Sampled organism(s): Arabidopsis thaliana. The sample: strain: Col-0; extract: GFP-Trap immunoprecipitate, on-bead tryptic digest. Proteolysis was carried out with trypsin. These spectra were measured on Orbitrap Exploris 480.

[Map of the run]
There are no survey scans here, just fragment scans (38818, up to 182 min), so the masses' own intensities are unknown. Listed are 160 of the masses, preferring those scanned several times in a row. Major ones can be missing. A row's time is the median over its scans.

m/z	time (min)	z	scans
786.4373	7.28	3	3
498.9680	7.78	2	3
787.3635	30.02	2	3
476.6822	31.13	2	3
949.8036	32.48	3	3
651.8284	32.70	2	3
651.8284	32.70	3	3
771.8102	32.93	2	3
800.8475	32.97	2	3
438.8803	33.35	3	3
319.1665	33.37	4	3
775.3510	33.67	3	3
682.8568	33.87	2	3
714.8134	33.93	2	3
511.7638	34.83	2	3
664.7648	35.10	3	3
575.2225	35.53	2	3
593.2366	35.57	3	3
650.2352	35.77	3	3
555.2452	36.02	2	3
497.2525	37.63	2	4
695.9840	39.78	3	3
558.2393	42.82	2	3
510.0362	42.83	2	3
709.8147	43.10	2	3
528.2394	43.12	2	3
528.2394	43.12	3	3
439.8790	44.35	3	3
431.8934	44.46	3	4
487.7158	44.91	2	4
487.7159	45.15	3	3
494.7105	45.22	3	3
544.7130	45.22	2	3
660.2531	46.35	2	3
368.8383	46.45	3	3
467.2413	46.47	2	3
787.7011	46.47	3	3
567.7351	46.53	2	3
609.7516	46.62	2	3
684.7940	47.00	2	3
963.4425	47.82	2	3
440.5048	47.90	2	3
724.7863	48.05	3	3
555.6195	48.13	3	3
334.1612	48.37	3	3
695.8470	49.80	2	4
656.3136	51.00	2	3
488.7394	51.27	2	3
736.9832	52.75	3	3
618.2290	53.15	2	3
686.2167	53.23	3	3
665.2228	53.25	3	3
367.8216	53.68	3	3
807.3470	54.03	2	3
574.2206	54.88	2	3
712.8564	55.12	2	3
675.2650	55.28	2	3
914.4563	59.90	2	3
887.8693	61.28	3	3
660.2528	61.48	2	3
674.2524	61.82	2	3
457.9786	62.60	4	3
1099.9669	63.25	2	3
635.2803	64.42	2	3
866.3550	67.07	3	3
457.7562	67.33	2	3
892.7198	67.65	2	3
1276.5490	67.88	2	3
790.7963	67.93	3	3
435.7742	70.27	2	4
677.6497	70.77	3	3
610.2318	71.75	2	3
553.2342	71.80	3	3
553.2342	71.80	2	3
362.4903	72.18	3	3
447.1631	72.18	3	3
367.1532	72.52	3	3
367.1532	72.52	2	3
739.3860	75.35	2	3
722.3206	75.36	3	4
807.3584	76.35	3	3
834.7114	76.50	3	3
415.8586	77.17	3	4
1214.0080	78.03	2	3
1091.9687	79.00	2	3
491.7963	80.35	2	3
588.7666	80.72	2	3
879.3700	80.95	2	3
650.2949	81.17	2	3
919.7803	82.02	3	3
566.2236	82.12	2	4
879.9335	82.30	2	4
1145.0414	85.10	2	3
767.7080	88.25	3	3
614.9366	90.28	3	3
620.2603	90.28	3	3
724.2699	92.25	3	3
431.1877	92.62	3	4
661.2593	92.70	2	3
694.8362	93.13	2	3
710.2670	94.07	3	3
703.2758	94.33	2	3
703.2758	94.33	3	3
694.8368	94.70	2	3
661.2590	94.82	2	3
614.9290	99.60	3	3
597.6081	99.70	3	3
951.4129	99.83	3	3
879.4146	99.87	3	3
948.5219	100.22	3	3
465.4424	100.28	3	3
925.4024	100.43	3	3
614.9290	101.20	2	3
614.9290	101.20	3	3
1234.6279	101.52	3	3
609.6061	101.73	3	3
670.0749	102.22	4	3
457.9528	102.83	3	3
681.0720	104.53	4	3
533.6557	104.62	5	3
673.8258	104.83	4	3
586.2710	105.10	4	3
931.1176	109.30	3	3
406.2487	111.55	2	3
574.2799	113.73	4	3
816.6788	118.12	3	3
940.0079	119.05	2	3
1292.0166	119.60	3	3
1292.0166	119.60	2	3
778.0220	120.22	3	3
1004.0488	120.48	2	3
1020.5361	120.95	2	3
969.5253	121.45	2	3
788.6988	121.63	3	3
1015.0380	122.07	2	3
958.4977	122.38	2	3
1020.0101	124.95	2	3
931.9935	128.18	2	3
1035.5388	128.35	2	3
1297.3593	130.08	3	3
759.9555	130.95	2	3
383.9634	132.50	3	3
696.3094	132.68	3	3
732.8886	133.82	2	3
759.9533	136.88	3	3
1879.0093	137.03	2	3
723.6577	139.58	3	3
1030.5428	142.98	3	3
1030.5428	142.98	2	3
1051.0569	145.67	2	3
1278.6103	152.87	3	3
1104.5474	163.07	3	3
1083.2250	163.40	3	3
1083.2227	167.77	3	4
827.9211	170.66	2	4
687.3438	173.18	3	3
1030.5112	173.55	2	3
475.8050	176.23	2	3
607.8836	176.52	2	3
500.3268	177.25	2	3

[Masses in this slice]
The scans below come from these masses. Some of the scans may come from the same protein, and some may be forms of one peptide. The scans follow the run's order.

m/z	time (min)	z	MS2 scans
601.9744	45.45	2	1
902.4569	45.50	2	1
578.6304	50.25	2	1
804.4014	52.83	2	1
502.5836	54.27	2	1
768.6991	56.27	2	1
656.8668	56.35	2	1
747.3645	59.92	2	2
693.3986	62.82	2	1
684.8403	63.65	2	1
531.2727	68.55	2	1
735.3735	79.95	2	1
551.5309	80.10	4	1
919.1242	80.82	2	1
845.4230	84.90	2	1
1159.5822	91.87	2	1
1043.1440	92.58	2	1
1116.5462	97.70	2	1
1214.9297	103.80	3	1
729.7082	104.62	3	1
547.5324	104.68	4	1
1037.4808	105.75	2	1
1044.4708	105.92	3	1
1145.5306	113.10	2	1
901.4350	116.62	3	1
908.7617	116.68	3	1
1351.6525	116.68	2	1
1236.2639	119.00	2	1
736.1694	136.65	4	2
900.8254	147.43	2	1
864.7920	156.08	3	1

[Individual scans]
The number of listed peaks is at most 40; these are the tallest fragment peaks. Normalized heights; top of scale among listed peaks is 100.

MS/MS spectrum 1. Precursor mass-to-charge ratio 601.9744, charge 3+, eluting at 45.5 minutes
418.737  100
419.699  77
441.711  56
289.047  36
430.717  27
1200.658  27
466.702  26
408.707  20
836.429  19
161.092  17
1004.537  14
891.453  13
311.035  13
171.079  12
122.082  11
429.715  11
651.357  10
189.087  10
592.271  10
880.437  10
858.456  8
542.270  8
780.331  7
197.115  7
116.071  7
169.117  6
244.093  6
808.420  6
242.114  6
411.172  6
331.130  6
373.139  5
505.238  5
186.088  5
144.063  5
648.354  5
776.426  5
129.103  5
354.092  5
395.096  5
Assignment: TSANETPVLDQNASTKK [probable]
Source protein: ATP-dependent helicase BRM (BRM, Q6EVK6)
Marked peaks: 129.10 is y1-H2O | 161.09 is a2 | 171.08 is b2-H2O | 189.09 is b2 | 242.11 is b3-H2O | 651.36 is y12²⁺ | 776.43 is y7 | 808.42 is y15²⁺ | 891.45 is y8 | 1004.54 is y9 | 1200.66 is y11

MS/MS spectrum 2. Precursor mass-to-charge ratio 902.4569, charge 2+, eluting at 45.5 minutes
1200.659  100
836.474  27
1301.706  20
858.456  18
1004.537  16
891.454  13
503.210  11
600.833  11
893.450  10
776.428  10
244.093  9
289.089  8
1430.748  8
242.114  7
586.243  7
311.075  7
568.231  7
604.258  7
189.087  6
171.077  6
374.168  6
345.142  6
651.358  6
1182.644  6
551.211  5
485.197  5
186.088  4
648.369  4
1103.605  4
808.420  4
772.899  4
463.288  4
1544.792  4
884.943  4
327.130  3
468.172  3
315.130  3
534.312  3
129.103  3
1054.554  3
Same neutral mass as scan 1, in a different charge state and at about the same time. Recurring here: scan 1's b2, y7, y8, y9, y11, y12²⁺ and y15²⁺.
Assignment: TSANETPVLDQNASTKK [confident]
Source protein: ATP-dependent helicase BRM (BRM, Q6EVK6)
Marked peaks: 129.10 is y1-H2O | 171.08 is b2-H2O | 186.09 is internal-AN | 189.09 is b2 | 242.11 is b3-H2O | 244.09 is internal-NE | 315.13 is internal-ANE | 327.13 is internal-NET-H2O | 345.14 is internal-NET | 374.17 is b4 | 463.29 is y4 | 485.20 is b5-H2O | 503.21 is b5 | 586.24 is b6-H2O | 600.83 is y11²⁺ | 604.26 is b6 | 648.37 is y6 | 651.36 is y12²⁺ | 772.90 is y14²⁺ | 776.43 is y7 | 808.42 is y15²⁺ | 891.45 is y8 | 893.45 is precursor-H2O²⁺ | 1004.54 is y9 | 1103.61 is y10 | 1182.64 is y11-H2O | 1200.66 is y11 | 1301.71 is y12 | 1430.75 is y13 | 1544.79 is y14

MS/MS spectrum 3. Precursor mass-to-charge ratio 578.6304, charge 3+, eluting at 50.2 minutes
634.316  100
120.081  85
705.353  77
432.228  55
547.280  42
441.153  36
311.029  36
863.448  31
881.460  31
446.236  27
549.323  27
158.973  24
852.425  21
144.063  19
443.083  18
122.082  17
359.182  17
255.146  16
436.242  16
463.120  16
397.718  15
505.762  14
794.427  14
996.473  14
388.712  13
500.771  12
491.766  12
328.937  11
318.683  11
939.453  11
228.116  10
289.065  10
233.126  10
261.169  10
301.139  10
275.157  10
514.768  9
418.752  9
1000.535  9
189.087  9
Assignment: ARHALSTGSFASTSSPR with an M+1 precursor [confident]
Source protein: ATP-dependent helicase BRM (BRM, Q6EVK6)
Marked peaks: 120.08 is F immonium | 189.09 is internal-ST | 255.15 is y2-NH3 | 318.68 is b6²⁺ | 388.71 is b8-H2O²⁺ | 397.72 is b8²⁺ | 432.23 is b9-H2O²⁺ | 436.24 is b4 | 446.24 is y4 | 505.76 is b10-H2O²⁺ | 514.77 is b10²⁺ | 547.28 is y5 | 549.32 is b5 | 634.32 is y6 | 705.35 is y7 | 794.43 is b8 | 852.43 is y8 | 863.45 is b9-H2O | 881.46 is b9 | 939.45 is y9 | 996.47 is y10

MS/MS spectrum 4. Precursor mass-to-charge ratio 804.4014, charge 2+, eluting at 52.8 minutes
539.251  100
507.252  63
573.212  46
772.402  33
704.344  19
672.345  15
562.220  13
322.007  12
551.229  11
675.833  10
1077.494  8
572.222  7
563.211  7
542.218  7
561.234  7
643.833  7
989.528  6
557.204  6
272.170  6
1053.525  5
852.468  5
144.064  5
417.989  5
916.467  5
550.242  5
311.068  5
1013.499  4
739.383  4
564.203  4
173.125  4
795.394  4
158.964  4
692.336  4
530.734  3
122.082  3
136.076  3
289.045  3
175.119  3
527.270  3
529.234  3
Assignment: SLGPAEHLQM[+15.9949]QQPR [probable]
Source protein: ATP-dependent helicase BRM (BRM, Q6EVK6)
Marked peaks: 175.12 is y1 | 272.17 is y2 | 527.27 is y8²⁺ | 643.83 is y11-CH4SO²⁺ | 672.35 is y12-CH4SO²⁺ | 675.83 is y11²⁺ | 692.34 is b7 | 704.34 is y12²⁺ | 739.38 is y6-CH4SO | 772.40 is precursor-CH4SO²⁺ | 795.39 is precursor-H2O²⁺ | 852.47 is y7-CH4SO | 916.47 is y7 | 989.53 is y8-CH4SO | 1053.53 is y8

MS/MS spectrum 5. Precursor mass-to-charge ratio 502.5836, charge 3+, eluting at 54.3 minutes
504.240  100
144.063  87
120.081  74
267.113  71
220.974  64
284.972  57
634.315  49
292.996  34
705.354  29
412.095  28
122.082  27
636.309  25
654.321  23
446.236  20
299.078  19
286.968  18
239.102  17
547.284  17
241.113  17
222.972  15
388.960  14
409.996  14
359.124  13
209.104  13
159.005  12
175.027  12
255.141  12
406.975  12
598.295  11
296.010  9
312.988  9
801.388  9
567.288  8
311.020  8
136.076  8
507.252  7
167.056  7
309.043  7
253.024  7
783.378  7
Assignment: HALSTGSFASTSSPR [confident]
Source protein: ATP-dependent helicase BRM (BRM, Q6EVK6)
Marked peaks: 120.08 is F immonium | 209.10 is b2 | 446.24 is y4 | 547.28 is y5 | 567.29 is b6 | 634.32 is y6 | 636.31 is b7-H2O | 654.32 is b7 | 705.35 is y7 | 783.38 is b8-H2O | 801.39 is b8

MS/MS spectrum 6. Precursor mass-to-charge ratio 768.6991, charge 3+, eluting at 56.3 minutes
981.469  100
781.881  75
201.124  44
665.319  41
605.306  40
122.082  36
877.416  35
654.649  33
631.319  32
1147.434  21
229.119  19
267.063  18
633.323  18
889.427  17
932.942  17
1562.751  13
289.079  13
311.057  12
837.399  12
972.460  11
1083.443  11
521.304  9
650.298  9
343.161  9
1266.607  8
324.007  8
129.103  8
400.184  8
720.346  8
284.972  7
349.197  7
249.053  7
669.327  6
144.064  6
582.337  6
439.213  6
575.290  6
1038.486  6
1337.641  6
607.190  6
Assignment: DLNPSSQPQASSSKPSGDQFAR [probable]
Source protein: ATP-dependent helicase BRM (BRM, Q6EVK6)
Marked peaks: 201.12 is a2 | 229.12 is b2 | 343.16 is b3 | 400.18 is internal-PSSQ | 439.21 is y8²⁺ | 654.65 is y19³⁺ | 669.33 is y13²⁺ | 781.88 is y15²⁺ | 837.40 is y16-NH3²⁺ | 877.42 is y8 | 889.43 is y17²⁺ | 932.94 is y18²⁺ | 972.46 is y19-H2O²⁺ | 981.47 is y19²⁺ | 1038.49 is b10 | 1266.61 is y12 | 1337.64 is y13 | 1562.75 is y15

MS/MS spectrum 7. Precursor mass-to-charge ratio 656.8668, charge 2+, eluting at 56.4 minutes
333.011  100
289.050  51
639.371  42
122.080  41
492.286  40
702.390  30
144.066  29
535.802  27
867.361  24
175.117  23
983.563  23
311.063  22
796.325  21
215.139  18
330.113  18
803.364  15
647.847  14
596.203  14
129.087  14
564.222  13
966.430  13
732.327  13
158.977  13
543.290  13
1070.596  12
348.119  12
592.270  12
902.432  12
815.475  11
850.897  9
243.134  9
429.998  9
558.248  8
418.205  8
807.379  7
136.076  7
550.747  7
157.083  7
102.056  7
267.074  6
Assignment: Q[+0.9840]ISPAIGKVQDR [probable]
Source protein: ATP-dependent helicase BRM (BRM, Q6EVK6)
Marked peaks: 102.06 is a1 | 175.12 is y1 | 215.14 is a2 | 243.13 is b2 | 418.21 is y3 | 492.29 is y9²⁺ | 535.80 is y10²⁺ | 702.39 is y6 | 815.48 is y7 | 983.56 is y9 | 1070.60 is y10

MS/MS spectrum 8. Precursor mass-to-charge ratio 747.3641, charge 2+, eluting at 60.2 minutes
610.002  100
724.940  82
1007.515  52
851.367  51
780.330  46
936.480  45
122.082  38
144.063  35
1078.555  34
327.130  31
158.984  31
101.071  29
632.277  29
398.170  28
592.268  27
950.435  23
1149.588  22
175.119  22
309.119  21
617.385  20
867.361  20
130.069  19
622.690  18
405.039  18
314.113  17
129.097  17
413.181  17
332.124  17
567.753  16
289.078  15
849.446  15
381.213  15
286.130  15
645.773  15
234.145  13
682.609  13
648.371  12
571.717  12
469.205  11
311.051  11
Assignment: ESQAAASSNGPIFSK [confident]
Source protein: ATP-dependent helicase BRM (BRM, Q6EVK6)
Marked peaks: 101.07 is Q immonium | 234.15 is y2 | 327.13 is b3-H2O | 381.21 is y3 | 398.17 is b4-H2O | 469.21 is b5-H2O | 648.37 is y6 | 849.45 is y8 | 936.48 is y9 | 1007.52 is y10 | 1078.56 is y11 | 1149.59 is y12

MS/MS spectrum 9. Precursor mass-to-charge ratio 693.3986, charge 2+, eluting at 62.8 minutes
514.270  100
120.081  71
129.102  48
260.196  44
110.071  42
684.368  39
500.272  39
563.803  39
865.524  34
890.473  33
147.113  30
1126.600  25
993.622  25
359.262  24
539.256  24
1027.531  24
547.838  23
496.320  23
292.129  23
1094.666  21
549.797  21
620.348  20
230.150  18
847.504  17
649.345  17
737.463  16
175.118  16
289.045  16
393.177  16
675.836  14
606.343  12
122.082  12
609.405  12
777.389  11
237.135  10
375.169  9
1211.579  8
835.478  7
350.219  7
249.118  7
Assignment: SGFTKQQLHVLK [confident]
Source protein: ATP-dependent helicase BRM (BRM, Q6EVK6)
Marked peaks: 110.07 is H immonium | 120.08 is F immonium | 129.10 is y1-H2O | 147.11 is y1 | 230.15 is internal-TK | 237.14 is internal-HV | 260.20 is y2 | 292.13 is b3 | 350.22 is internal-LHV | 359.26 is y3 | 375.17 is b4-H2O | 393.18 is b4 | 496.32 is y4 | 514.27 is b9²⁺ | 547.84 is y9²⁺ | 563.80 is b10²⁺ | 609.41 is y5 | 620.35 is b11²⁺ | 737.46 is y6 | 777.39 is b7 | 865.52 is y7 | 890.47 is b8 | 993.62 is y8 | 1027.53 is b9 | 1094.67 is y9 | 1126.60 is b10

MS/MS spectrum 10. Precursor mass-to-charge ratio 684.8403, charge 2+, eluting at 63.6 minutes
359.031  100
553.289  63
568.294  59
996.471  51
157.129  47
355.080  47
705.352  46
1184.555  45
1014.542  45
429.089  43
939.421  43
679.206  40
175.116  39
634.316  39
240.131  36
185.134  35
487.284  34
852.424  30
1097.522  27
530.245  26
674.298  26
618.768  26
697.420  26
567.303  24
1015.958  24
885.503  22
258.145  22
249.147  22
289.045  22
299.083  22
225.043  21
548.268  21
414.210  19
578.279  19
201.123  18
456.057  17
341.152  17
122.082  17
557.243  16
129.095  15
Assignment: ALSTGSFASTSSPR [confident]
Source protein: ATP-dependent helicase BRM (BRM, Q6EVK6)
Marked peaks: 175.12 is y1 | 634.32 is y6 | 705.35 is y7 | 852.42 is y8 | 996.47 is y10 | 1097.52 is b12 | 1184.56 is y12

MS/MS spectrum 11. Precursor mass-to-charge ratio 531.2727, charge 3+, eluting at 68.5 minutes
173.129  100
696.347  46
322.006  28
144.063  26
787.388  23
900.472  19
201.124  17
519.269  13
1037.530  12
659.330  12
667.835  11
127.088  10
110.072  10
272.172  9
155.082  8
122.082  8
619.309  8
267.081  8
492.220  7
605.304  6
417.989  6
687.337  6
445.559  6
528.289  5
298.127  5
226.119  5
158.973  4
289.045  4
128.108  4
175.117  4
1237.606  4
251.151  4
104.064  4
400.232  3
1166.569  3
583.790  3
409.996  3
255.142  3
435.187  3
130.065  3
Compared with scan 4, this peptide measures about 15.99 Da lighter. Shared peaks include scan 4's y1 and y2. Shifted by that mass, divided by the ion's charge: scan 4's y7 to 900.47, y8 to 1037.53, y8²⁺ to 519.27, y11²⁺ to 667.84, y12²⁺ to 696.35.
Assignment: SLGPAEHLQMQQPR [confident]
Source protein: ATP-dependent helicase BRM (BRM, Q6EVK6)
Marked peaks: 110.07 is H immonium | 127.09 is internal-GP-CO | 155.08 is internal-GP | 173.13 is a2 | 175.12 is y1 | 201.12 is b2 | 226.12 is internal-QP | 251.15 is internal-HL | 255.14 is y2-NH3 | 272.17 is y2 | 400.23 is y3 | 445.56 is y11³⁺ | 519.27 is y8²⁺ | 528.29 is y4 | 583.79 is y9²⁺ | 619.31 is y10²⁺ | 659.33 is y5 | 667.84 is y11²⁺ | 687.34 is y12-H2O²⁺ | 696.35 is y12²⁺ | 787.39 is y6 | 900.47 is y7 | 1037.53 is y8 | 1166.57 is y9 | 1237.61 is y10

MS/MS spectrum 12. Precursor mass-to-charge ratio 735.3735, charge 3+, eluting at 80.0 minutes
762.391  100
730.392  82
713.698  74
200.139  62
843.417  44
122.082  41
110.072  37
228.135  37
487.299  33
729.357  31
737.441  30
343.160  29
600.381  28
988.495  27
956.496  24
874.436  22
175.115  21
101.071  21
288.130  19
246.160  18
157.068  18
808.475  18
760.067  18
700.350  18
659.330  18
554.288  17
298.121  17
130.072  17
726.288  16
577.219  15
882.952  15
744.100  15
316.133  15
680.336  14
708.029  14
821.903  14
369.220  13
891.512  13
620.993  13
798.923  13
Assignment: NIDLSHPANASQM[+15.9949]AHILQAR with an M+1 precursor [probable]
Source protein: ATP-dependent helicase BRM (BRM, Q6EVK6)
Marked peaks: 101.07 is Q immonium | 110.07 is H immonium | 200.14 is a2 | 228.14 is b2 | 246.16 is y2 | 343.16 is b3 | 369.22 is y6²⁺ | 487.30 is y4 | 600.38 is y5 | 659.33 is y18³⁺ | 680.34 is b6 | 729.36 is precursor-NH3³⁺ | 730.39 is y14-CH4SO²⁺ | 737.44 is y6 | 762.39 is y14²⁺ | 808.48 is y7 | 821.90 is y15-H2O²⁺ | 874.44 is y16²⁺ | 891.51 is y8-CH4SO | 956.50 is y18-CH4SO²⁺ | 988.50 is y18²⁺

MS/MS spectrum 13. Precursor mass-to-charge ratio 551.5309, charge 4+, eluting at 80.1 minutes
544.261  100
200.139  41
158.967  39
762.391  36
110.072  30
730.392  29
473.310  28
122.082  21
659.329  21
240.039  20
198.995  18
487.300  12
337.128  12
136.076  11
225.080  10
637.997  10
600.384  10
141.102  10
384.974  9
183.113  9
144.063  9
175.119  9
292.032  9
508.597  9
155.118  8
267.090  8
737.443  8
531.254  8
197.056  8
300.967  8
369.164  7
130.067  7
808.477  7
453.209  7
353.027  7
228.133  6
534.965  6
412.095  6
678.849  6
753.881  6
Assignment: NIDLSHPANASQM[+15.9949]AHILQAR [probable]
Source protein: ATP-dependent helicase BRM (BRM, Q6EVK6)
Marked peaks: 110.07 is H immonium | 175.12 is y1 | 200.14 is a2 | 228.13 is b2 | 453.21 is internal-DLSH | 487.30 is y4 | 508.60 is y14³⁺ | 600.38 is y5 | 659.33 is y18³⁺ | 730.39 is y14-CH4SO²⁺ | 737.44 is y6 | 753.88 is y14-NH3²⁺ | 762.39 is y14²⁺ | 808.48 is y7

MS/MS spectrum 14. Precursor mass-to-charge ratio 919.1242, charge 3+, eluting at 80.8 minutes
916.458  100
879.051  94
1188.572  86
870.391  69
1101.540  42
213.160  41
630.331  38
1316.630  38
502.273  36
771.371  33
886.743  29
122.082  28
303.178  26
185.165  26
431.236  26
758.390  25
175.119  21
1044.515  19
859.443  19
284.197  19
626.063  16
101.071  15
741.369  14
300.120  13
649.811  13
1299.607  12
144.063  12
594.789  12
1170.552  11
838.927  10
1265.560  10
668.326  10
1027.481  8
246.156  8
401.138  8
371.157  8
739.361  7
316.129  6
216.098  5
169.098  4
Assignment: LVAPSDTGPLSNSSLQSGQGTQQAQQR [confident]
Source protein: ATP-dependent helicase BRM (BRM, Q6EVK6)
Marked peaks: 101.07 is Q immonium | 169.10 is internal-AP | 175.12 is y1 | 185.17 is a2 | 213.16 is b2 | 216.10 is internal-QS | 284.20 is b3 | 300.12 is internal-PSD | 303.18 is y2 | 371.16 is internal-APSD | 431.24 is y3 | 502.27 is y4 | 594.79 is y11²⁺ | 630.33 is y5 | 649.81 is y12-H2O²⁺ | 758.39 is y6 | 859.44 is y7 | 916.46 is y8 | 1044.52 is y9 | 1101.54 is y10 | 1170.55 is y11-H2O | 1188.57 is y11 | 1299.61 is y12-NH3 | 1316.63 is y12

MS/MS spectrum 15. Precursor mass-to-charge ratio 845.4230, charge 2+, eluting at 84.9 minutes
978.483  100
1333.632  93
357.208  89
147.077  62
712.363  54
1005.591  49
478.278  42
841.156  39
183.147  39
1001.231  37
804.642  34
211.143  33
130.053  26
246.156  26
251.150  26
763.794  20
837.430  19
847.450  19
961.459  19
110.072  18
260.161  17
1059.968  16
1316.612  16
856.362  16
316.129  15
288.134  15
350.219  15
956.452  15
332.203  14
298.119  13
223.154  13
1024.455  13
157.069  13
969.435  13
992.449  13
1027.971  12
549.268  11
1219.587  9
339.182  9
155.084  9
Assignment: HLVQPTNGMPSGNPLQ [confident]
Source protein: ATP-dependent helicase BRM (BRM, Q6EVK6)
Marked peaks: 110.07 is H immonium | 147.08 is y1 | 211.14 is internal-PL | 223.15 is a2 | 251.15 is b2 | 260.16 is y2 | 350.22 is b3 | 478.28 is b4 | 712.36 is y7 | 847.45 is b8 | 961.46 is b9-NH3 | 978.48 is b9 | 1219.59 is b12 | 1316.61 is b13-NH3 | 1333.63 is b13

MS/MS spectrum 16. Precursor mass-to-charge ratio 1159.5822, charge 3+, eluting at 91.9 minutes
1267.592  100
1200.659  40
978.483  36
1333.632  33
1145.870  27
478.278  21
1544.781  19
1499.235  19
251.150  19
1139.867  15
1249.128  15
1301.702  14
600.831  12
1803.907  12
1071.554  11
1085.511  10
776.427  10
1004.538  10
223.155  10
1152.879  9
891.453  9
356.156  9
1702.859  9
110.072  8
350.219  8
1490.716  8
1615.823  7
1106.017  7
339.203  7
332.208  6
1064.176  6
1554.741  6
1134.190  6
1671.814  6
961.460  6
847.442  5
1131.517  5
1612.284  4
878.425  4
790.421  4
Assignment: HLVQPTNGMPSGNPLQTSANETPVLDQNASTKK with an M+2 precursor [confident]
Source protein: ATP-dependent helicase BRM (BRM, Q6EVK6)
Marked peaks: 110.07 is H immonium | 223.16 is a2 | 251.15 is b2 | 332.21 is b3-H2O | 339.20 is internal-PLQ | 350.22 is b3 | 356.16 is internal-PSGN | 478.28 is b4 | 600.83 is y11²⁺ | 776.43 is y7 | 790.42 is b7 | 847.44 is b8 | 878.43 is b17-NH3²⁺ | 891.45 is y8 | 961.46 is b9-NH3 | 978.48 is b9 | 1004.54 is y9 | 1071.55 is y20²⁺ | 1200.66 is y11 | 1249.13 is y24²⁺ | 1301.70 is y12 | 1333.63 is b13 | 1490.72 is y29-NH3²⁺ | 1499.24 is y29²⁺ | 1544.78 is y14 | 1554.74 is y30-NH3²⁺ | 1615.82 is y15 | 1671.81 is b16 | 1702.86 is y16 | 1803.91 is y17

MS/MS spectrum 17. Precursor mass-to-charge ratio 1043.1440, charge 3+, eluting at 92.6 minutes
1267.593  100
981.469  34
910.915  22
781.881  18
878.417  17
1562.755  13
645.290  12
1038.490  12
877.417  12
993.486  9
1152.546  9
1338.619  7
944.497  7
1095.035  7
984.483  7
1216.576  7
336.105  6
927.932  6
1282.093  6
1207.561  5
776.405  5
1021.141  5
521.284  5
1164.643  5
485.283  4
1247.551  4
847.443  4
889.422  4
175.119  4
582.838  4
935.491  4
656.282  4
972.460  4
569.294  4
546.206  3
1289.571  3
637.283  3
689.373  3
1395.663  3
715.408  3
Assignment: MGM[+15.9949]LNMQDLNPSSQPQASSSKPSGDQFAR with an M+2 precursor [possible] or M[+15.9949]GMLNMQDLNPSSQPQASSSKPSGDQFAR with an M+2 precursor [unlikely]
The doubt is over which residue is modified.
Source protein: ATP-dependent helicase BRM (BRM, Q6EVK6)
Marked peaks for the leading candidate: 175.12 is y1 | 336.11 is b3 | 521.28 is y4 | 546.21 is b5-NH3 | 781.88 is y15²⁺ | 877.42 is y8 | 878.42 is y8 iso1 | 889.42 is y17²⁺ | 972.46 is y19-H2O²⁺ | 981.47 is y19²⁺ | 1021.14 is precursor-CH4SO³⁺ | 1038.49 is y20²⁺ | 1095.04 is y21²⁺ | 1152.55 is y22²⁺ | 1207.56 is y23-H2O²⁺ | 1216.58 is y23²⁺ | 1282.09 is y24²⁺ | 1395.66 is y26²⁺ | 1562.76 is y15

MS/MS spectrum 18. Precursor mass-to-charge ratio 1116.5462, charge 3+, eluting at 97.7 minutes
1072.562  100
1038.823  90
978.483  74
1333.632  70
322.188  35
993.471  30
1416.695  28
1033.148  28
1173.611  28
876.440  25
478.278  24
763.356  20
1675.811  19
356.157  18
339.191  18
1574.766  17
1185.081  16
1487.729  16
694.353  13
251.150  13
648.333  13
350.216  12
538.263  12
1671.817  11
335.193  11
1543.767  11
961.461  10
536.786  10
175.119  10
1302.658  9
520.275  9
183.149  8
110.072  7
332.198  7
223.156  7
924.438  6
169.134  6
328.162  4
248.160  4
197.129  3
Assignment: HLVQPTNGMPSGNPLQTSANETPVLDQNASTK with an M+1 precursor [confident]
Source protein: ATP-dependent helicase BRM (BRM, Q6EVK6)
Marked peaks: 110.07 is H immonium | 169.13 is internal-PV-CO | 197.13 is internal-PV | 223.16 is a2 | 248.16 is y2 | 251.15 is b2 | 335.19 is y3 | 350.22 is b3 | 356.16 is internal-PSGN | 478.28 is b4 | 520.28 is y5 | 536.79 is y10²⁺ | 648.33 is y6 | 763.36 is y7 | 876.44 is y8 | 961.46 is b9-NH3 | 978.48 is b9 | 1072.56 is y10 | 1173.61 is y11 | 1185.08 is y23²⁺ | 1302.66 is y12 | 1333.63 is b13 | 1416.70 is y13 | 1487.73 is y14 | 1543.77 is b15 | 1574.77 is y15 | 1671.82 is b16 | 1675.81 is y16

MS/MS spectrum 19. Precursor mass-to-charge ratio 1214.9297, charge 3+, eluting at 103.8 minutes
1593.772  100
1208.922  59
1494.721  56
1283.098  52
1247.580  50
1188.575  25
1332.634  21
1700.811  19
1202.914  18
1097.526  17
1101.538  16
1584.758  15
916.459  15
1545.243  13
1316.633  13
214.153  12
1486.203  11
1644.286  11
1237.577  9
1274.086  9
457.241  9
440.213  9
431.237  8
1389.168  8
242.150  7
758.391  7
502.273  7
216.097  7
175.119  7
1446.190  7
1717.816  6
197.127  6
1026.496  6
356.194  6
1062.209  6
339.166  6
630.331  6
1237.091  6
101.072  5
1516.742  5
Relative to scan 14, the neutral mass is about 887.42 Da heavier. The peaks in common include that scan's y3, y4, y5, y6, y8, y10, y11 and y12.
Assignment: QLNTPTPNLVAPSDTGPLSNSSLQSGQGTQQAQQR, carrying a sodium ion in place of a proton (+21.982 Da) at an undetermined site [probable]
Source protein: ATP-dependent helicase BRM (BRM, Q6EVK6)
Marked peaks: 101.07 is a1 | 175.12 is y1 | 214.15 is a2 | 216.10 is internal-NT | 242.15 is b2 | 339.17 is b3-NH3 | 356.19 is b3 | 431.24 is y3 | 440.21 is b4-NH3 | 457.24 is b4 | 502.27 is y4 | 630.33 is y5 | 758.39 is y6 | 916.46 is y8 | 1026.50 is y9-H2O | 1101.54 is y10 | 1188.58 is y11 | 1208.92 is precursor-H2O³⁺ | 1247.58 is y24²⁺ | 1274.09 is y25-H2O²⁺ | 1283.10 is y25²⁺ | 1316.63 is y12 | 1332.63 is y26²⁺ | 1389.17 is y27²⁺ | 1446.19 is y28²⁺ | 1486.20 is y29-NH3²⁺ | 1494.72 is y29²⁺ | 1516.74 is y14 | 1545.24 is y30²⁺ | 1584.76 is y31-H2O²⁺ | 1593.77 is y31²⁺ | 1644.29 is y32²⁺ | 1700.81 is y16-NH3 | 1717.82 is y16

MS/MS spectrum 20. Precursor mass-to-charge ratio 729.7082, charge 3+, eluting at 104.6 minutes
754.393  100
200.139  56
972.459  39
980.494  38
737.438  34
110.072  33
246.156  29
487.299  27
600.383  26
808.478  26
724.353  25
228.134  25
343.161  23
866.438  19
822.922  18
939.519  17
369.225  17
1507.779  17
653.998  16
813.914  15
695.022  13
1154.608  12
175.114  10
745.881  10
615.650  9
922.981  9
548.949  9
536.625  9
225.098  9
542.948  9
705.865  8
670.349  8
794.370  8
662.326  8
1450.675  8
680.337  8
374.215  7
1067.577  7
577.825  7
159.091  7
Compared with scan 13, the neutral mass is about 15.99 Da lighter. Recurring here: that scan's b2, y4, y5, y6 and y7. Moved by the same mass, divided by the ion's charge: scan 13's y14²⁺ to 754.39, y18³⁺ to 654.00.
Assignment: NIDLSHPANASQMAHILQAR [confident]
Source protein: ATP-dependent helicase BRM (BRM, Q6EVK6)
Marked peaks: 110.07 is H immonium | 200.14 is a2 | 225.10 is internal-SH | 228.13 is b2 | 246.16 is y2 | 343.16 is b3 | 369.23 is y6²⁺ | 374.22 is y3 | 487.30 is y4 | 600.38 is y5 | 654.00 is y18³⁺ | 662.33 is b6-H2O | 670.35 is y12²⁺ | 680.34 is b6 | 705.87 is y13²⁺ | 737.44 is y6 | 745.88 is y14-NH3²⁺ | 754.39 is y14²⁺ | 794.37 is b15²⁺ | 808.48 is y7 | 813.91 is y15-H2O²⁺ | 822.92 is y15²⁺ | 866.44 is y16²⁺ | 922.98 is y17²⁺ | 939.52 is y8 | 980.49 is y18²⁺ | 1067.58 is y9 | 1154.61 is y10 | 1450.68 is b14 | 1507.78 is y14

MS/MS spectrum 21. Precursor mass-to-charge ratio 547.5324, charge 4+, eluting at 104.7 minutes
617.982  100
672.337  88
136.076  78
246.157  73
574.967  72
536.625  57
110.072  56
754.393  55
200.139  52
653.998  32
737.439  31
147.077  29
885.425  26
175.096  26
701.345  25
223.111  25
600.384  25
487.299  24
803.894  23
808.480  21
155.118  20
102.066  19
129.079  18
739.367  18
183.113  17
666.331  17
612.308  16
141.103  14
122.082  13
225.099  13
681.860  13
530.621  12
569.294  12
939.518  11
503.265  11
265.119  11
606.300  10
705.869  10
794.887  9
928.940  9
Same neutral mass as scan 20, in a different charge state and at about the same time. Shared peaks include scan 20's y4, y5, y6, y7, y8, y13²⁺, y14²⁺ and y18³⁺.
Assignment: NIDLSHPANASQMAHILQAR [probable]
Source protein: ATP-dependent helicase BRM (BRM, Q6EVK6)
Marked peaks: 110.07 is H immonium | 200.14 is a2 | 246.16 is y2 | 487.30 is y4 | 503.27 is y14³⁺ | 569.29 is y10-NH3²⁺ | 600.38 is y5 | 654.00 is y18³⁺ | 705.87 is y13²⁺ | 737.44 is y6 | 754.39 is y14²⁺ | 808.48 is y7 | 939.52 is y8

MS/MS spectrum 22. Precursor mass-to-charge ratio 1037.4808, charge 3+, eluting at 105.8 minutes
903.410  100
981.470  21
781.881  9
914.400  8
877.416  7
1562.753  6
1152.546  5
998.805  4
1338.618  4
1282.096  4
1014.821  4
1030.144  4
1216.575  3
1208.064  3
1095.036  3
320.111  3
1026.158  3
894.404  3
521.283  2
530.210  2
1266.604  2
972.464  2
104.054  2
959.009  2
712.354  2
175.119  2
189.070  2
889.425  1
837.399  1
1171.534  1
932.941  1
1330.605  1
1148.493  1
Assignment: MGMLNMQDLNPSSQPQASSSKPSGDQFAR with an M+1 precursor [confident]
Source protein: ATP-dependent helicase BRM (BRM, Q6EVK6)
Marked peaks: 104.05 is M immonium | 175.12 is y1 | 189.07 is b2 | 320.11 is b3 | 521.28 is y4 | 530.21 is b5-NH3 | 781.88 is y15²⁺ | 837.40 is y16-NH3²⁺ | 877.42 is y8 | 889.43 is y17²⁺ | 932.94 is y18²⁺ | 972.46 is y19-H2O²⁺ | 981.47 is y19²⁺ | 1095.04 is y21²⁺ | 1148.49 is b10 | 1152.55 is y22²⁺ | 1208.06 is y23-NH3²⁺ | 1216.58 is y23²⁺ | 1266.60 is y12 | 1282.10 is y24²⁺ | 1330.61 is y25-NH3²⁺ | 1562.75 is y15

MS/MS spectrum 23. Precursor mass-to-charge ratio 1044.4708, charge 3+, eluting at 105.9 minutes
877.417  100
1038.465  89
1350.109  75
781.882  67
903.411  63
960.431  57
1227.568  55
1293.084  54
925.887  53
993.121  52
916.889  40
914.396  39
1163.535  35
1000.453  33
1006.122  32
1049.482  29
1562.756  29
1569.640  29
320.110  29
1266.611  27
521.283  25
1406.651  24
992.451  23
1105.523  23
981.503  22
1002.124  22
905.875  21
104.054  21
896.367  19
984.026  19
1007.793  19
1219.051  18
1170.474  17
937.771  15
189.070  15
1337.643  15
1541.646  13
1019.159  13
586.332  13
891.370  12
Assignment: MGMLNMQDLNPSSQPQASSSKPSGDQFAR, carrying a sodium ion in place of a proton (+21.982 Da) at an undetermined site [possible]
Source protein: ATP-dependent helicase BRM (BRM, Q6EVK6), if the peptide is right
Marked peaks: 104.05 is M immonium | 189.07 is b2 | 320.11 is b3 | 521.28 is y4 | 781.88 is y15²⁺ | 877.42 is y8 | 1038.47 is precursor-H2O³⁺ | 1163.54 is y22²⁺ | 1170.47 is b10 | 1219.05 is y23-NH3²⁺ | 1227.57 is y23²⁺ | 1266.61 is y12 | 1293.08 is y24²⁺ | 1337.64 is y13 | 1350.11 is y25²⁺ | 1406.65 is y26²⁺ | 1541.65 is a14 | 1562.76 is y15 | 1569.64 is b14

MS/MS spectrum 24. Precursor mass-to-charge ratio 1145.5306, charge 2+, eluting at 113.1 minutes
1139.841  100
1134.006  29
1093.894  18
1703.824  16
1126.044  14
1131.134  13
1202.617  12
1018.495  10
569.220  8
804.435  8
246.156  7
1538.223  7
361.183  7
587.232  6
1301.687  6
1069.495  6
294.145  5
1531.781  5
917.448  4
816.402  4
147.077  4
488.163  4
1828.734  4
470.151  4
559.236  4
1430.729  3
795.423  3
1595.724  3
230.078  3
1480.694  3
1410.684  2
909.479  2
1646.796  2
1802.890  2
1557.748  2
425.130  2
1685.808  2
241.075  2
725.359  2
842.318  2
Assignment: EEDNVGDTEVALTTGHSQLFQ [confident]
Source protein: ATP-dependent helicase BRM (BRM, Q6EVK6)
Marked peaks: 147.08 is y1 | 294.15 is y2 | 470.15 is b4-H2O | 488.16 is b4 | 559.24 is a5 | 569.22 is b5-H2O | 587.23 is b5 | 816.40 is y7 | 842.32 is b8-H2O | 917.45 is y8 | 1018.50 is y9 | 1202.62 is y11 | 1301.69 is y12 | 1430.73 is y13 | 1531.78 is y14 | 1646.80 is y15 | 1685.81 is y16-H2O | 1703.82 is y16 | 1802.89 is y17

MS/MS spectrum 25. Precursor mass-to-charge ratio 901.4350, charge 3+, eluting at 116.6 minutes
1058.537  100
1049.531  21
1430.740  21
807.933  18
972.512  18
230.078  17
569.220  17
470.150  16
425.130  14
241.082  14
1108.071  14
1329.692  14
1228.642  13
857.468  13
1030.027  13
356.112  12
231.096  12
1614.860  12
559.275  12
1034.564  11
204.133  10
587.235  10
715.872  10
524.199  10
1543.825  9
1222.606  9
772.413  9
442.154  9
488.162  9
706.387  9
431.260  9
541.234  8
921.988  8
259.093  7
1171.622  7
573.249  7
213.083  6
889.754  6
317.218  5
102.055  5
Relative to scan 24, the neutral mass is about 412.24 Da heavier. Shared peaks include scan 24's b4 and b5. Moved by the same mass: that scan's y2 to 706.39 (y6 here), y7 to 1228.64 (y11 here), y8 to 1329.69 (y12 here), y9 to 1430.74 (y13 here), y11 to 1614.86 (y15 here).
Assignment: EEDNVGDTEVALTTGHSQLFQNLGK [confident]
Source protein: ATP-dependent helicase BRM (BRM, Q6EVK6)
Marked peaks: 102.06 is a1 | 204.13 is y2 | 230.08 is internal-DN | 231.10 is a2 | 241.08 is b2-H2O | 259.09 is b2 | 317.22 is y3 | 356.11 is b3-H2O | 431.26 is y4 | 470.15 is b4-H2O | 488.16 is b4 | 569.22 is b5-H2O | 587.24 is b5 | 706.39 is y6 | 715.87 is y13²⁺ | 772.41 is y14²⁺ | 807.93 is y15²⁺ | 857.47 is y16²⁺ | 921.99 is y17²⁺ | 972.51 is y18²⁺ | 1030.03 is y19²⁺ | 1034.56 is y9 | 1049.53 is y20-H2O²⁺ | 1058.54 is y20²⁺ | 1108.07 is y21²⁺ | 1171.62 is y10 | 1222.61 is y23²⁺ | 1228.64 is y11 | 1329.69 is y12 | 1430.74 is y13 | 1543.83 is y14 | 1614.86 is y15

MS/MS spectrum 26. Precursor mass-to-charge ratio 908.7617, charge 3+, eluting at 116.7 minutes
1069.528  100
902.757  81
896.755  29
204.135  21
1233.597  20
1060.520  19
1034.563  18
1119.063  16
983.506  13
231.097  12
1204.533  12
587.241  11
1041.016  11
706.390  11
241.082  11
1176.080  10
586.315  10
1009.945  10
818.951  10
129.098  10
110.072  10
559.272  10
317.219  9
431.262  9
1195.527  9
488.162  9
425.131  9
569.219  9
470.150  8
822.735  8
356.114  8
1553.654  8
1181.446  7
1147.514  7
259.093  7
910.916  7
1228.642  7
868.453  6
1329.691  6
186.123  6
Against scan 25, the neutral mass is about 21.98 Da heavier. Shared peaks include that scan's b4, y2, y3, y4, y6, y9, y11 and y12. Shifted by that mass, divided by the ion's charge: that scan's y18²⁺ to 983.51, y19²⁺ to 1041.02, y20²⁺ to 1069.53, y21²⁺ to 1119.06, y23²⁺ to 1233.60.
Assignment: EEDNVGDTEVALTTGHSQLFQNLGK with a sodium ion in place of a proton (+21.982 Da) (unlocalised) [probable]
Source protein: ATP-dependent helicase BRM (BRM, Q6EVK6)
Marked peaks: 110.07 is H immonium | 186.12 is y2-H2O | 204.14 is y2 | 231.10 is a2 | 241.08 is b2-H2O | 259.09 is b2 | 317.22 is y3 | 425.13 is internal-GDTE[+21.9819] | 431.26 is y4 | 470.15 is b4-H2O | 488.16 is b4 | 569.22 is b5-H2O | 586.32 is y10²⁺ | 706.39 is y6 | 822.74 is y23³⁺ | 902.76 is precursor-H2O³⁺ | 983.51 is y18²⁺ | 1009.95 is b19²⁺ | 1034.56 is y9 | 1041.02 is y19²⁺ | 1060.52 is y20-H2O²⁺ | 1069.53 is y20²⁺ | 1119.06 is y21²⁺ | 1147.51 is b21²⁺ | 1176.08 is y22²⁺ | 1195.53 is b22-H2O²⁺ | 1204.53 is b22²⁺ | 1228.64 is y11 | 1233.60 is y23²⁺ | 1329.69 is y12 | 1553.65 is b15

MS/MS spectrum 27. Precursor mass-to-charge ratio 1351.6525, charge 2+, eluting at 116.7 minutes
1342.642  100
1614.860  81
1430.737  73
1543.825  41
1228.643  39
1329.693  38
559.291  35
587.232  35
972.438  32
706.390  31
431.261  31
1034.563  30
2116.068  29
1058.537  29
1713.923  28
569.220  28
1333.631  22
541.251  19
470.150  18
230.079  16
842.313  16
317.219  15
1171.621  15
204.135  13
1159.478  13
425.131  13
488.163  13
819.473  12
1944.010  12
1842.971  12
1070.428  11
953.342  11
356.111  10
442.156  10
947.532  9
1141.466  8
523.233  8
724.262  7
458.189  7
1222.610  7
The same neutral mass as scan 25, at another charge and at about the same time. Shared peaks include that scan's y10, y11, y12, y13, y14, y15, y20²⁺ and y23²⁺.
Assignment: EEDNVGDTEVALTTGHSQLFQNLGK [confident]
Source protein: ATP-dependent helicase BRM (BRM, Q6EVK6)
Marked peaks: 204.14 is y2 | 230.08 is internal-DN | 317.22 is y3 | 356.11 is b3-H2O | 431.26 is y4 | 458.19 is internal-EDNV | 470.15 is b4-H2O | 488.16 is b4 | 569.22 is b5-H2O | 587.23 is b5 | 706.39 is y6 | 819.47 is y7 | 842.31 is b8-H2O | 947.53 is y8 | 1034.56 is y9 | 1058.54 is y20²⁺ | 1070.43 is b10-H2O | 1141.47 is b11-H2O | 1159.48 is b11 | 1171.62 is y10 | 1222.61 is y23²⁺ | 1228.64 is y11 | 1329.69 is y12 | 1342.64 is precursor-H2O²⁺ | 1430.74 is y13 | 1543.83 is y14 | 1614.86 is y15 | 1713.92 is y16 | 1842.97 is y17 | 1944.01 is y18 | 2116.07 is y20

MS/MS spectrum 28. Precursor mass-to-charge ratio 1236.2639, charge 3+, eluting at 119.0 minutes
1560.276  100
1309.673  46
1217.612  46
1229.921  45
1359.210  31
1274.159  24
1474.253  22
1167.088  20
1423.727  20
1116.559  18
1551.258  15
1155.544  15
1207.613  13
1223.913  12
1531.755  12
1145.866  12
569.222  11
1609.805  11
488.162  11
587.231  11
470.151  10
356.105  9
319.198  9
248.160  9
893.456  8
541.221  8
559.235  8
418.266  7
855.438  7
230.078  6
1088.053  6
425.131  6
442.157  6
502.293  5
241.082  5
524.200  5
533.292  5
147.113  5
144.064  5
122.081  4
Assignment: EEDNVGDTEVALTTGHSQLFQNLGKEATSTDVATK with an M+1 precursor [confident]
Source protein: ATP-dependent helicase BRM (BRM, Q6EVK6)
Marked peaks: 147.11 is y1 | 230.08 is internal-DN | 241.08 is b2-H2O | 248.16 is y2 | 319.20 is y3 | 356.11 is b3-H2O | 418.27 is y4 | 470.15 is b4-H2O | 488.16 is b4 | 533.29 is y5 | 559.24 is a5 | 569.22 is b5-H2O | 587.23 is b5 | 855.44 is y16²⁺ | 893.46 is y9 | 1088.05 is y20²⁺ | 1116.56 is y21²⁺ | 1167.09 is y22²⁺ | 1207.61 is y12 | 1217.61 is y23²⁺ | 1229.92 is precursor-H2O³⁺ | 1274.16 is y24²⁺ | 1309.67 is y25²⁺ | 1359.21 is y26²⁺ | 1423.73 is y27²⁺ | 1474.25 is y28²⁺ | 1531.76 is y29²⁺ | 1551.26 is y30-H2O²⁺ | 1560.28 is y30²⁺ | 1609.81 is y31²⁺

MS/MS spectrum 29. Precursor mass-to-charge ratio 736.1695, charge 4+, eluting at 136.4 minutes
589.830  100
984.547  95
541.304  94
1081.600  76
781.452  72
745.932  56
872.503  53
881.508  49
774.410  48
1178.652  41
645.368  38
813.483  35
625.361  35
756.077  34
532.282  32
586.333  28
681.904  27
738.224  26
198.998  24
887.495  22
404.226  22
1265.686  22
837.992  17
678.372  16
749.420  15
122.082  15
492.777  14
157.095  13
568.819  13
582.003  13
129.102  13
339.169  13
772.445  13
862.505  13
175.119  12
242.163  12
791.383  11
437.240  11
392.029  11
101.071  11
Assignment: LKKGEGSLPPELLQAISPPPLELQTQR with an M+2 precursor [confident]
Source protein: ATP-dependent helicase BRM (BRM, Q6EVK6)
Marked peaks: 101.07 is Q immonium | 175.12 is y1 | 404.23 is y3 | 437.24 is internal-LPPE | 492.78 is y8²⁺ | 532.28 is y4 | 541.30 is y9²⁺ | 568.82 is b11²⁺ | 589.83 is y10²⁺ | 625.36 is b12²⁺ | 645.37 is y5 | 681.90 is b13²⁺ | 745.93 is b14²⁺ | 772.45 is b15-H2O²⁺ | 774.41 is y6 | 781.45 is b15²⁺ | 813.48 is b8 | 837.99 is b16²⁺ | 872.50 is b17-H2O²⁺ | 881.51 is b17²⁺ | 887.50 is y7 | 984.55 is y8 | 1081.60 is y9 | 1178.65 is y10 | 1265.69 is y11

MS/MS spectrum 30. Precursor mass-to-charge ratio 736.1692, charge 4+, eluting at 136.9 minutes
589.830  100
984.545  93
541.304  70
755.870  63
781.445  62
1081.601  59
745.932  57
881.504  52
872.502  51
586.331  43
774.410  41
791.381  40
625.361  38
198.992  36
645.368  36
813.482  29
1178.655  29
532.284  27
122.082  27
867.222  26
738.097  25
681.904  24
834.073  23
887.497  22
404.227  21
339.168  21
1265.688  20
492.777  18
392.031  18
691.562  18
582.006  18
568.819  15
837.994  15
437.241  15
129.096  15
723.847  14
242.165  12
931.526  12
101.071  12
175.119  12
Assignment: LKKGEGSLPPELLQAISPPPLELQTQR with an M+2 precursor [confident]
Source protein: ATP-dependent helicase BRM (BRM, Q6EVK6)
Marked peaks: 101.07 is Q immonium | 175.12 is y1 | 404.23 is y3 | 437.24 is internal-LPPE | 492.78 is y8²⁺ | 532.28 is y4 | 541.30 is y9²⁺ | 568.82 is b11²⁺ | 589.83 is y10²⁺ | 625.36 is b12²⁺ | 645.37 is y5 | 681.90 is b13²⁺ | 745.93 is b14²⁺ | 774.41 is y6 | 781.45 is b15²⁺ | 813.48 is b8 | 837.99 is b16²⁺ | 872.50 is b17-H2O²⁺ | 881.50 is b17²⁺ | 887.50 is y7 | 984.55 is y8 | 1081.60 is y9 | 1178.66 is y10 | 1265.69 is y11

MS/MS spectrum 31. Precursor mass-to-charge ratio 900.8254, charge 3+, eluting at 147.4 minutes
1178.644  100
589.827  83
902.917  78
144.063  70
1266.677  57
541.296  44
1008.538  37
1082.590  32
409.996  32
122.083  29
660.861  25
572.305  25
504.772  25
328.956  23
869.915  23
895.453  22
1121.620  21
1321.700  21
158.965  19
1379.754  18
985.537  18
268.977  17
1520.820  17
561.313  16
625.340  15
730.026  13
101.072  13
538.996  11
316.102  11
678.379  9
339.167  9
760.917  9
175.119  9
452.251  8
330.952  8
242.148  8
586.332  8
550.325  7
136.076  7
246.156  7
Assignment: KGEGSLPPELLQAISPPPLELQTQ[+0.9840]R with an M+1 precursor [possible] or KGEGSLPPELLQAISPPPLELQ[+0.9840]TQR with an M+1 precursor [unlikely]
Source protein: ATP-dependent helicase BRM (BRM, Q6EVK6)
Marked peaks for the leading candidate: 101.07 is Q immonium | 175.12 is y1 | 504.77 is b10²⁺ | 550.33 is internal-PPELL | 561.31 is b11²⁺ | 572.31 is b6 | 625.34 is b12²⁺ | 660.86 is b13²⁺ | 678.38 is internal-PPELLQ | 760.92 is b15²⁺ | 895.45 is b9 | 985.54 is y8 | 1008.54 is b10 | 1082.59 is y9 | 1121.62 is b11 | 1266.68 is y11 | 1379.75 is y12 | 1520.82 is b15

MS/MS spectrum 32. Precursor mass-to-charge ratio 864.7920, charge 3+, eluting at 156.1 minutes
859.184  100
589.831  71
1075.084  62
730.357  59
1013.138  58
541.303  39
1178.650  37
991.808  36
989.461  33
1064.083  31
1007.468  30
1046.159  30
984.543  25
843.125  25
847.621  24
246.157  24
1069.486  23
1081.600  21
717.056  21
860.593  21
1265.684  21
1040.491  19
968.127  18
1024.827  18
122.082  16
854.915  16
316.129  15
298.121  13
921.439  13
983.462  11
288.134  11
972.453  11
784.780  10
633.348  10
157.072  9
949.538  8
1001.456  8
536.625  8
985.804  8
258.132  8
Assignment: GEGSLPPELLQAISPPPLELQTQR + a sodium ion in place of a proton (+21.982 Da) (site open) [possible]
Source protein: ATP-dependent helicase BRM (BRM, Q6EVK6), if the peptide is right
Marked peaks: 258.13 is y4-NH3²⁺ | 541.30 is y9²⁺ | 589.83 is y10²⁺ | 633.35 is y11²⁺ | 984.54 is y8 | 1075.08 is y19²⁺ | 1081.60 is y9 | 1178.65 is y10 | 1265.68 is y11

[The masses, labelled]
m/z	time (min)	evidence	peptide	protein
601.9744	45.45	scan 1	TSANETPVLDQNASTKK	BRM
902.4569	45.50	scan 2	TSANETPVLDQNASTKK	BRM
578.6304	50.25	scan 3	ARHALSTGSFASTSSPR with an M+1 precursor	BRM
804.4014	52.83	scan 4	SLGPAEHLQM[+15.9949]QQPR	BRM
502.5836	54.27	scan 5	HALSTGSFASTSSPR	BRM
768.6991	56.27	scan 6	DLNPSSQPQASSSKPSGDQFAR	BRM
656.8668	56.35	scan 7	Q[+0.9840]ISPAIGKVQDR	BRM
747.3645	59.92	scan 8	ESQAAASSNGPIFSK	BRM
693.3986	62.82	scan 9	SGFTKQQLHVLK	BRM
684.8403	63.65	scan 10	ALSTGSFASTSSPR	BRM
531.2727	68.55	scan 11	SLGPAEHLQMQQPR	BRM
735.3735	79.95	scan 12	NIDLSHPANASQM[+15.9949]AHILQAR with an M+1 precursor	BRM
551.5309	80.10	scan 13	NIDLSHPANASQM[+15.9949]AHILQAR	BRM
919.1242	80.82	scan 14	LVAPSDTGPLSNSSLQSGQGTQQAQQR	BRM
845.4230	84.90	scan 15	HLVQPTNGMPSGNPLQ	BRM
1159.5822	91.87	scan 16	HLVQPTNGMPSGNPLQTSANETPVLDQNASTKK with an M+2 precursor	BRM
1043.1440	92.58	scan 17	MGM[+15.9949]LNMQDLNPSSQPQASSSKPSGDQFAR with an M+2 precursor (site uncertain)	BRM
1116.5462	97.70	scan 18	HLVQPTNGMPSGNPLQTSANETPVLDQNASTK with an M+1 precursor	BRM
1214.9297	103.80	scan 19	QLNTPTPNLVAPSDTGPLSNSSLQSGQGTQQAQQR plus a sodium ion in place of a proton (+21.982 Da), site not determined	BRM
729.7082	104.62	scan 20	NIDLSHPANASQMAHILQAR	BRM
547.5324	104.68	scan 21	NIDLSHPANASQMAHILQAR	BRM
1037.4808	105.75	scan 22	MGMLNMQDLNPSSQPQASSSKPSGDQFAR with an M+1 precursor	BRM
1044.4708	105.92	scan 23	MGMLNMQDLNPSSQPQASSSKPSGDQFAR with a sodium ion in place of a proton (+21.982 Da) (unlocalised) (only a guess)	BRM, if the peptide is right
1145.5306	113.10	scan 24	EEDNVGDTEVALTTGHSQLFQ	BRM
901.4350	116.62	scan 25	EEDNVGDTEVALTTGHSQLFQNLGK	BRM
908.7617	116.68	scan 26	EEDNVGDTEVALTTGHSQLFQNLGK with a sodium ion in place of a proton (+21.982 Da); the site is not settled	BRM
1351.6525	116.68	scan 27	EEDNVGDTEVALTTGHSQLFQNLGK	BRM
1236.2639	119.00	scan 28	EEDNVGDTEVALTTGHSQLFQNLGKEATSTDVATK with an M+1 precursor	BRM
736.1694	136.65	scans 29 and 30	LKKGEGSLPPELLQAISPPPLELQTQR with an M+2 precursor	BRM
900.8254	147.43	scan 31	KGEGSLPPELLQAISPPPLELQTQ[+0.9840]R with an M+1 precursor (uncertain)	BRM
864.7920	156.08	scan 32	GEGSLPPELLQAISPPPLELQTQR with a sodium ion in place of a proton (+21.982 Da); the site is not settled (only a guess)	BRM, if the peptide is right

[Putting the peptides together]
- Scans 1, 2, 3, 4, 5, 6, 7, 8, 9, 10, 11, 12, 13, 14, 15, 16, 17, 18, 19, 20, 21, 22, 24, 25, 26, 27, 28, 29, 30 and 31: 21 peptides of ATP-dependent helicase BRM (BRM, Q6EVK6). These scans cover residues 170-198, 269-288, 342-358, 380-473, 482-520 and 538-587 of its 2193 residues. Scans 23 and 32 may belong here too.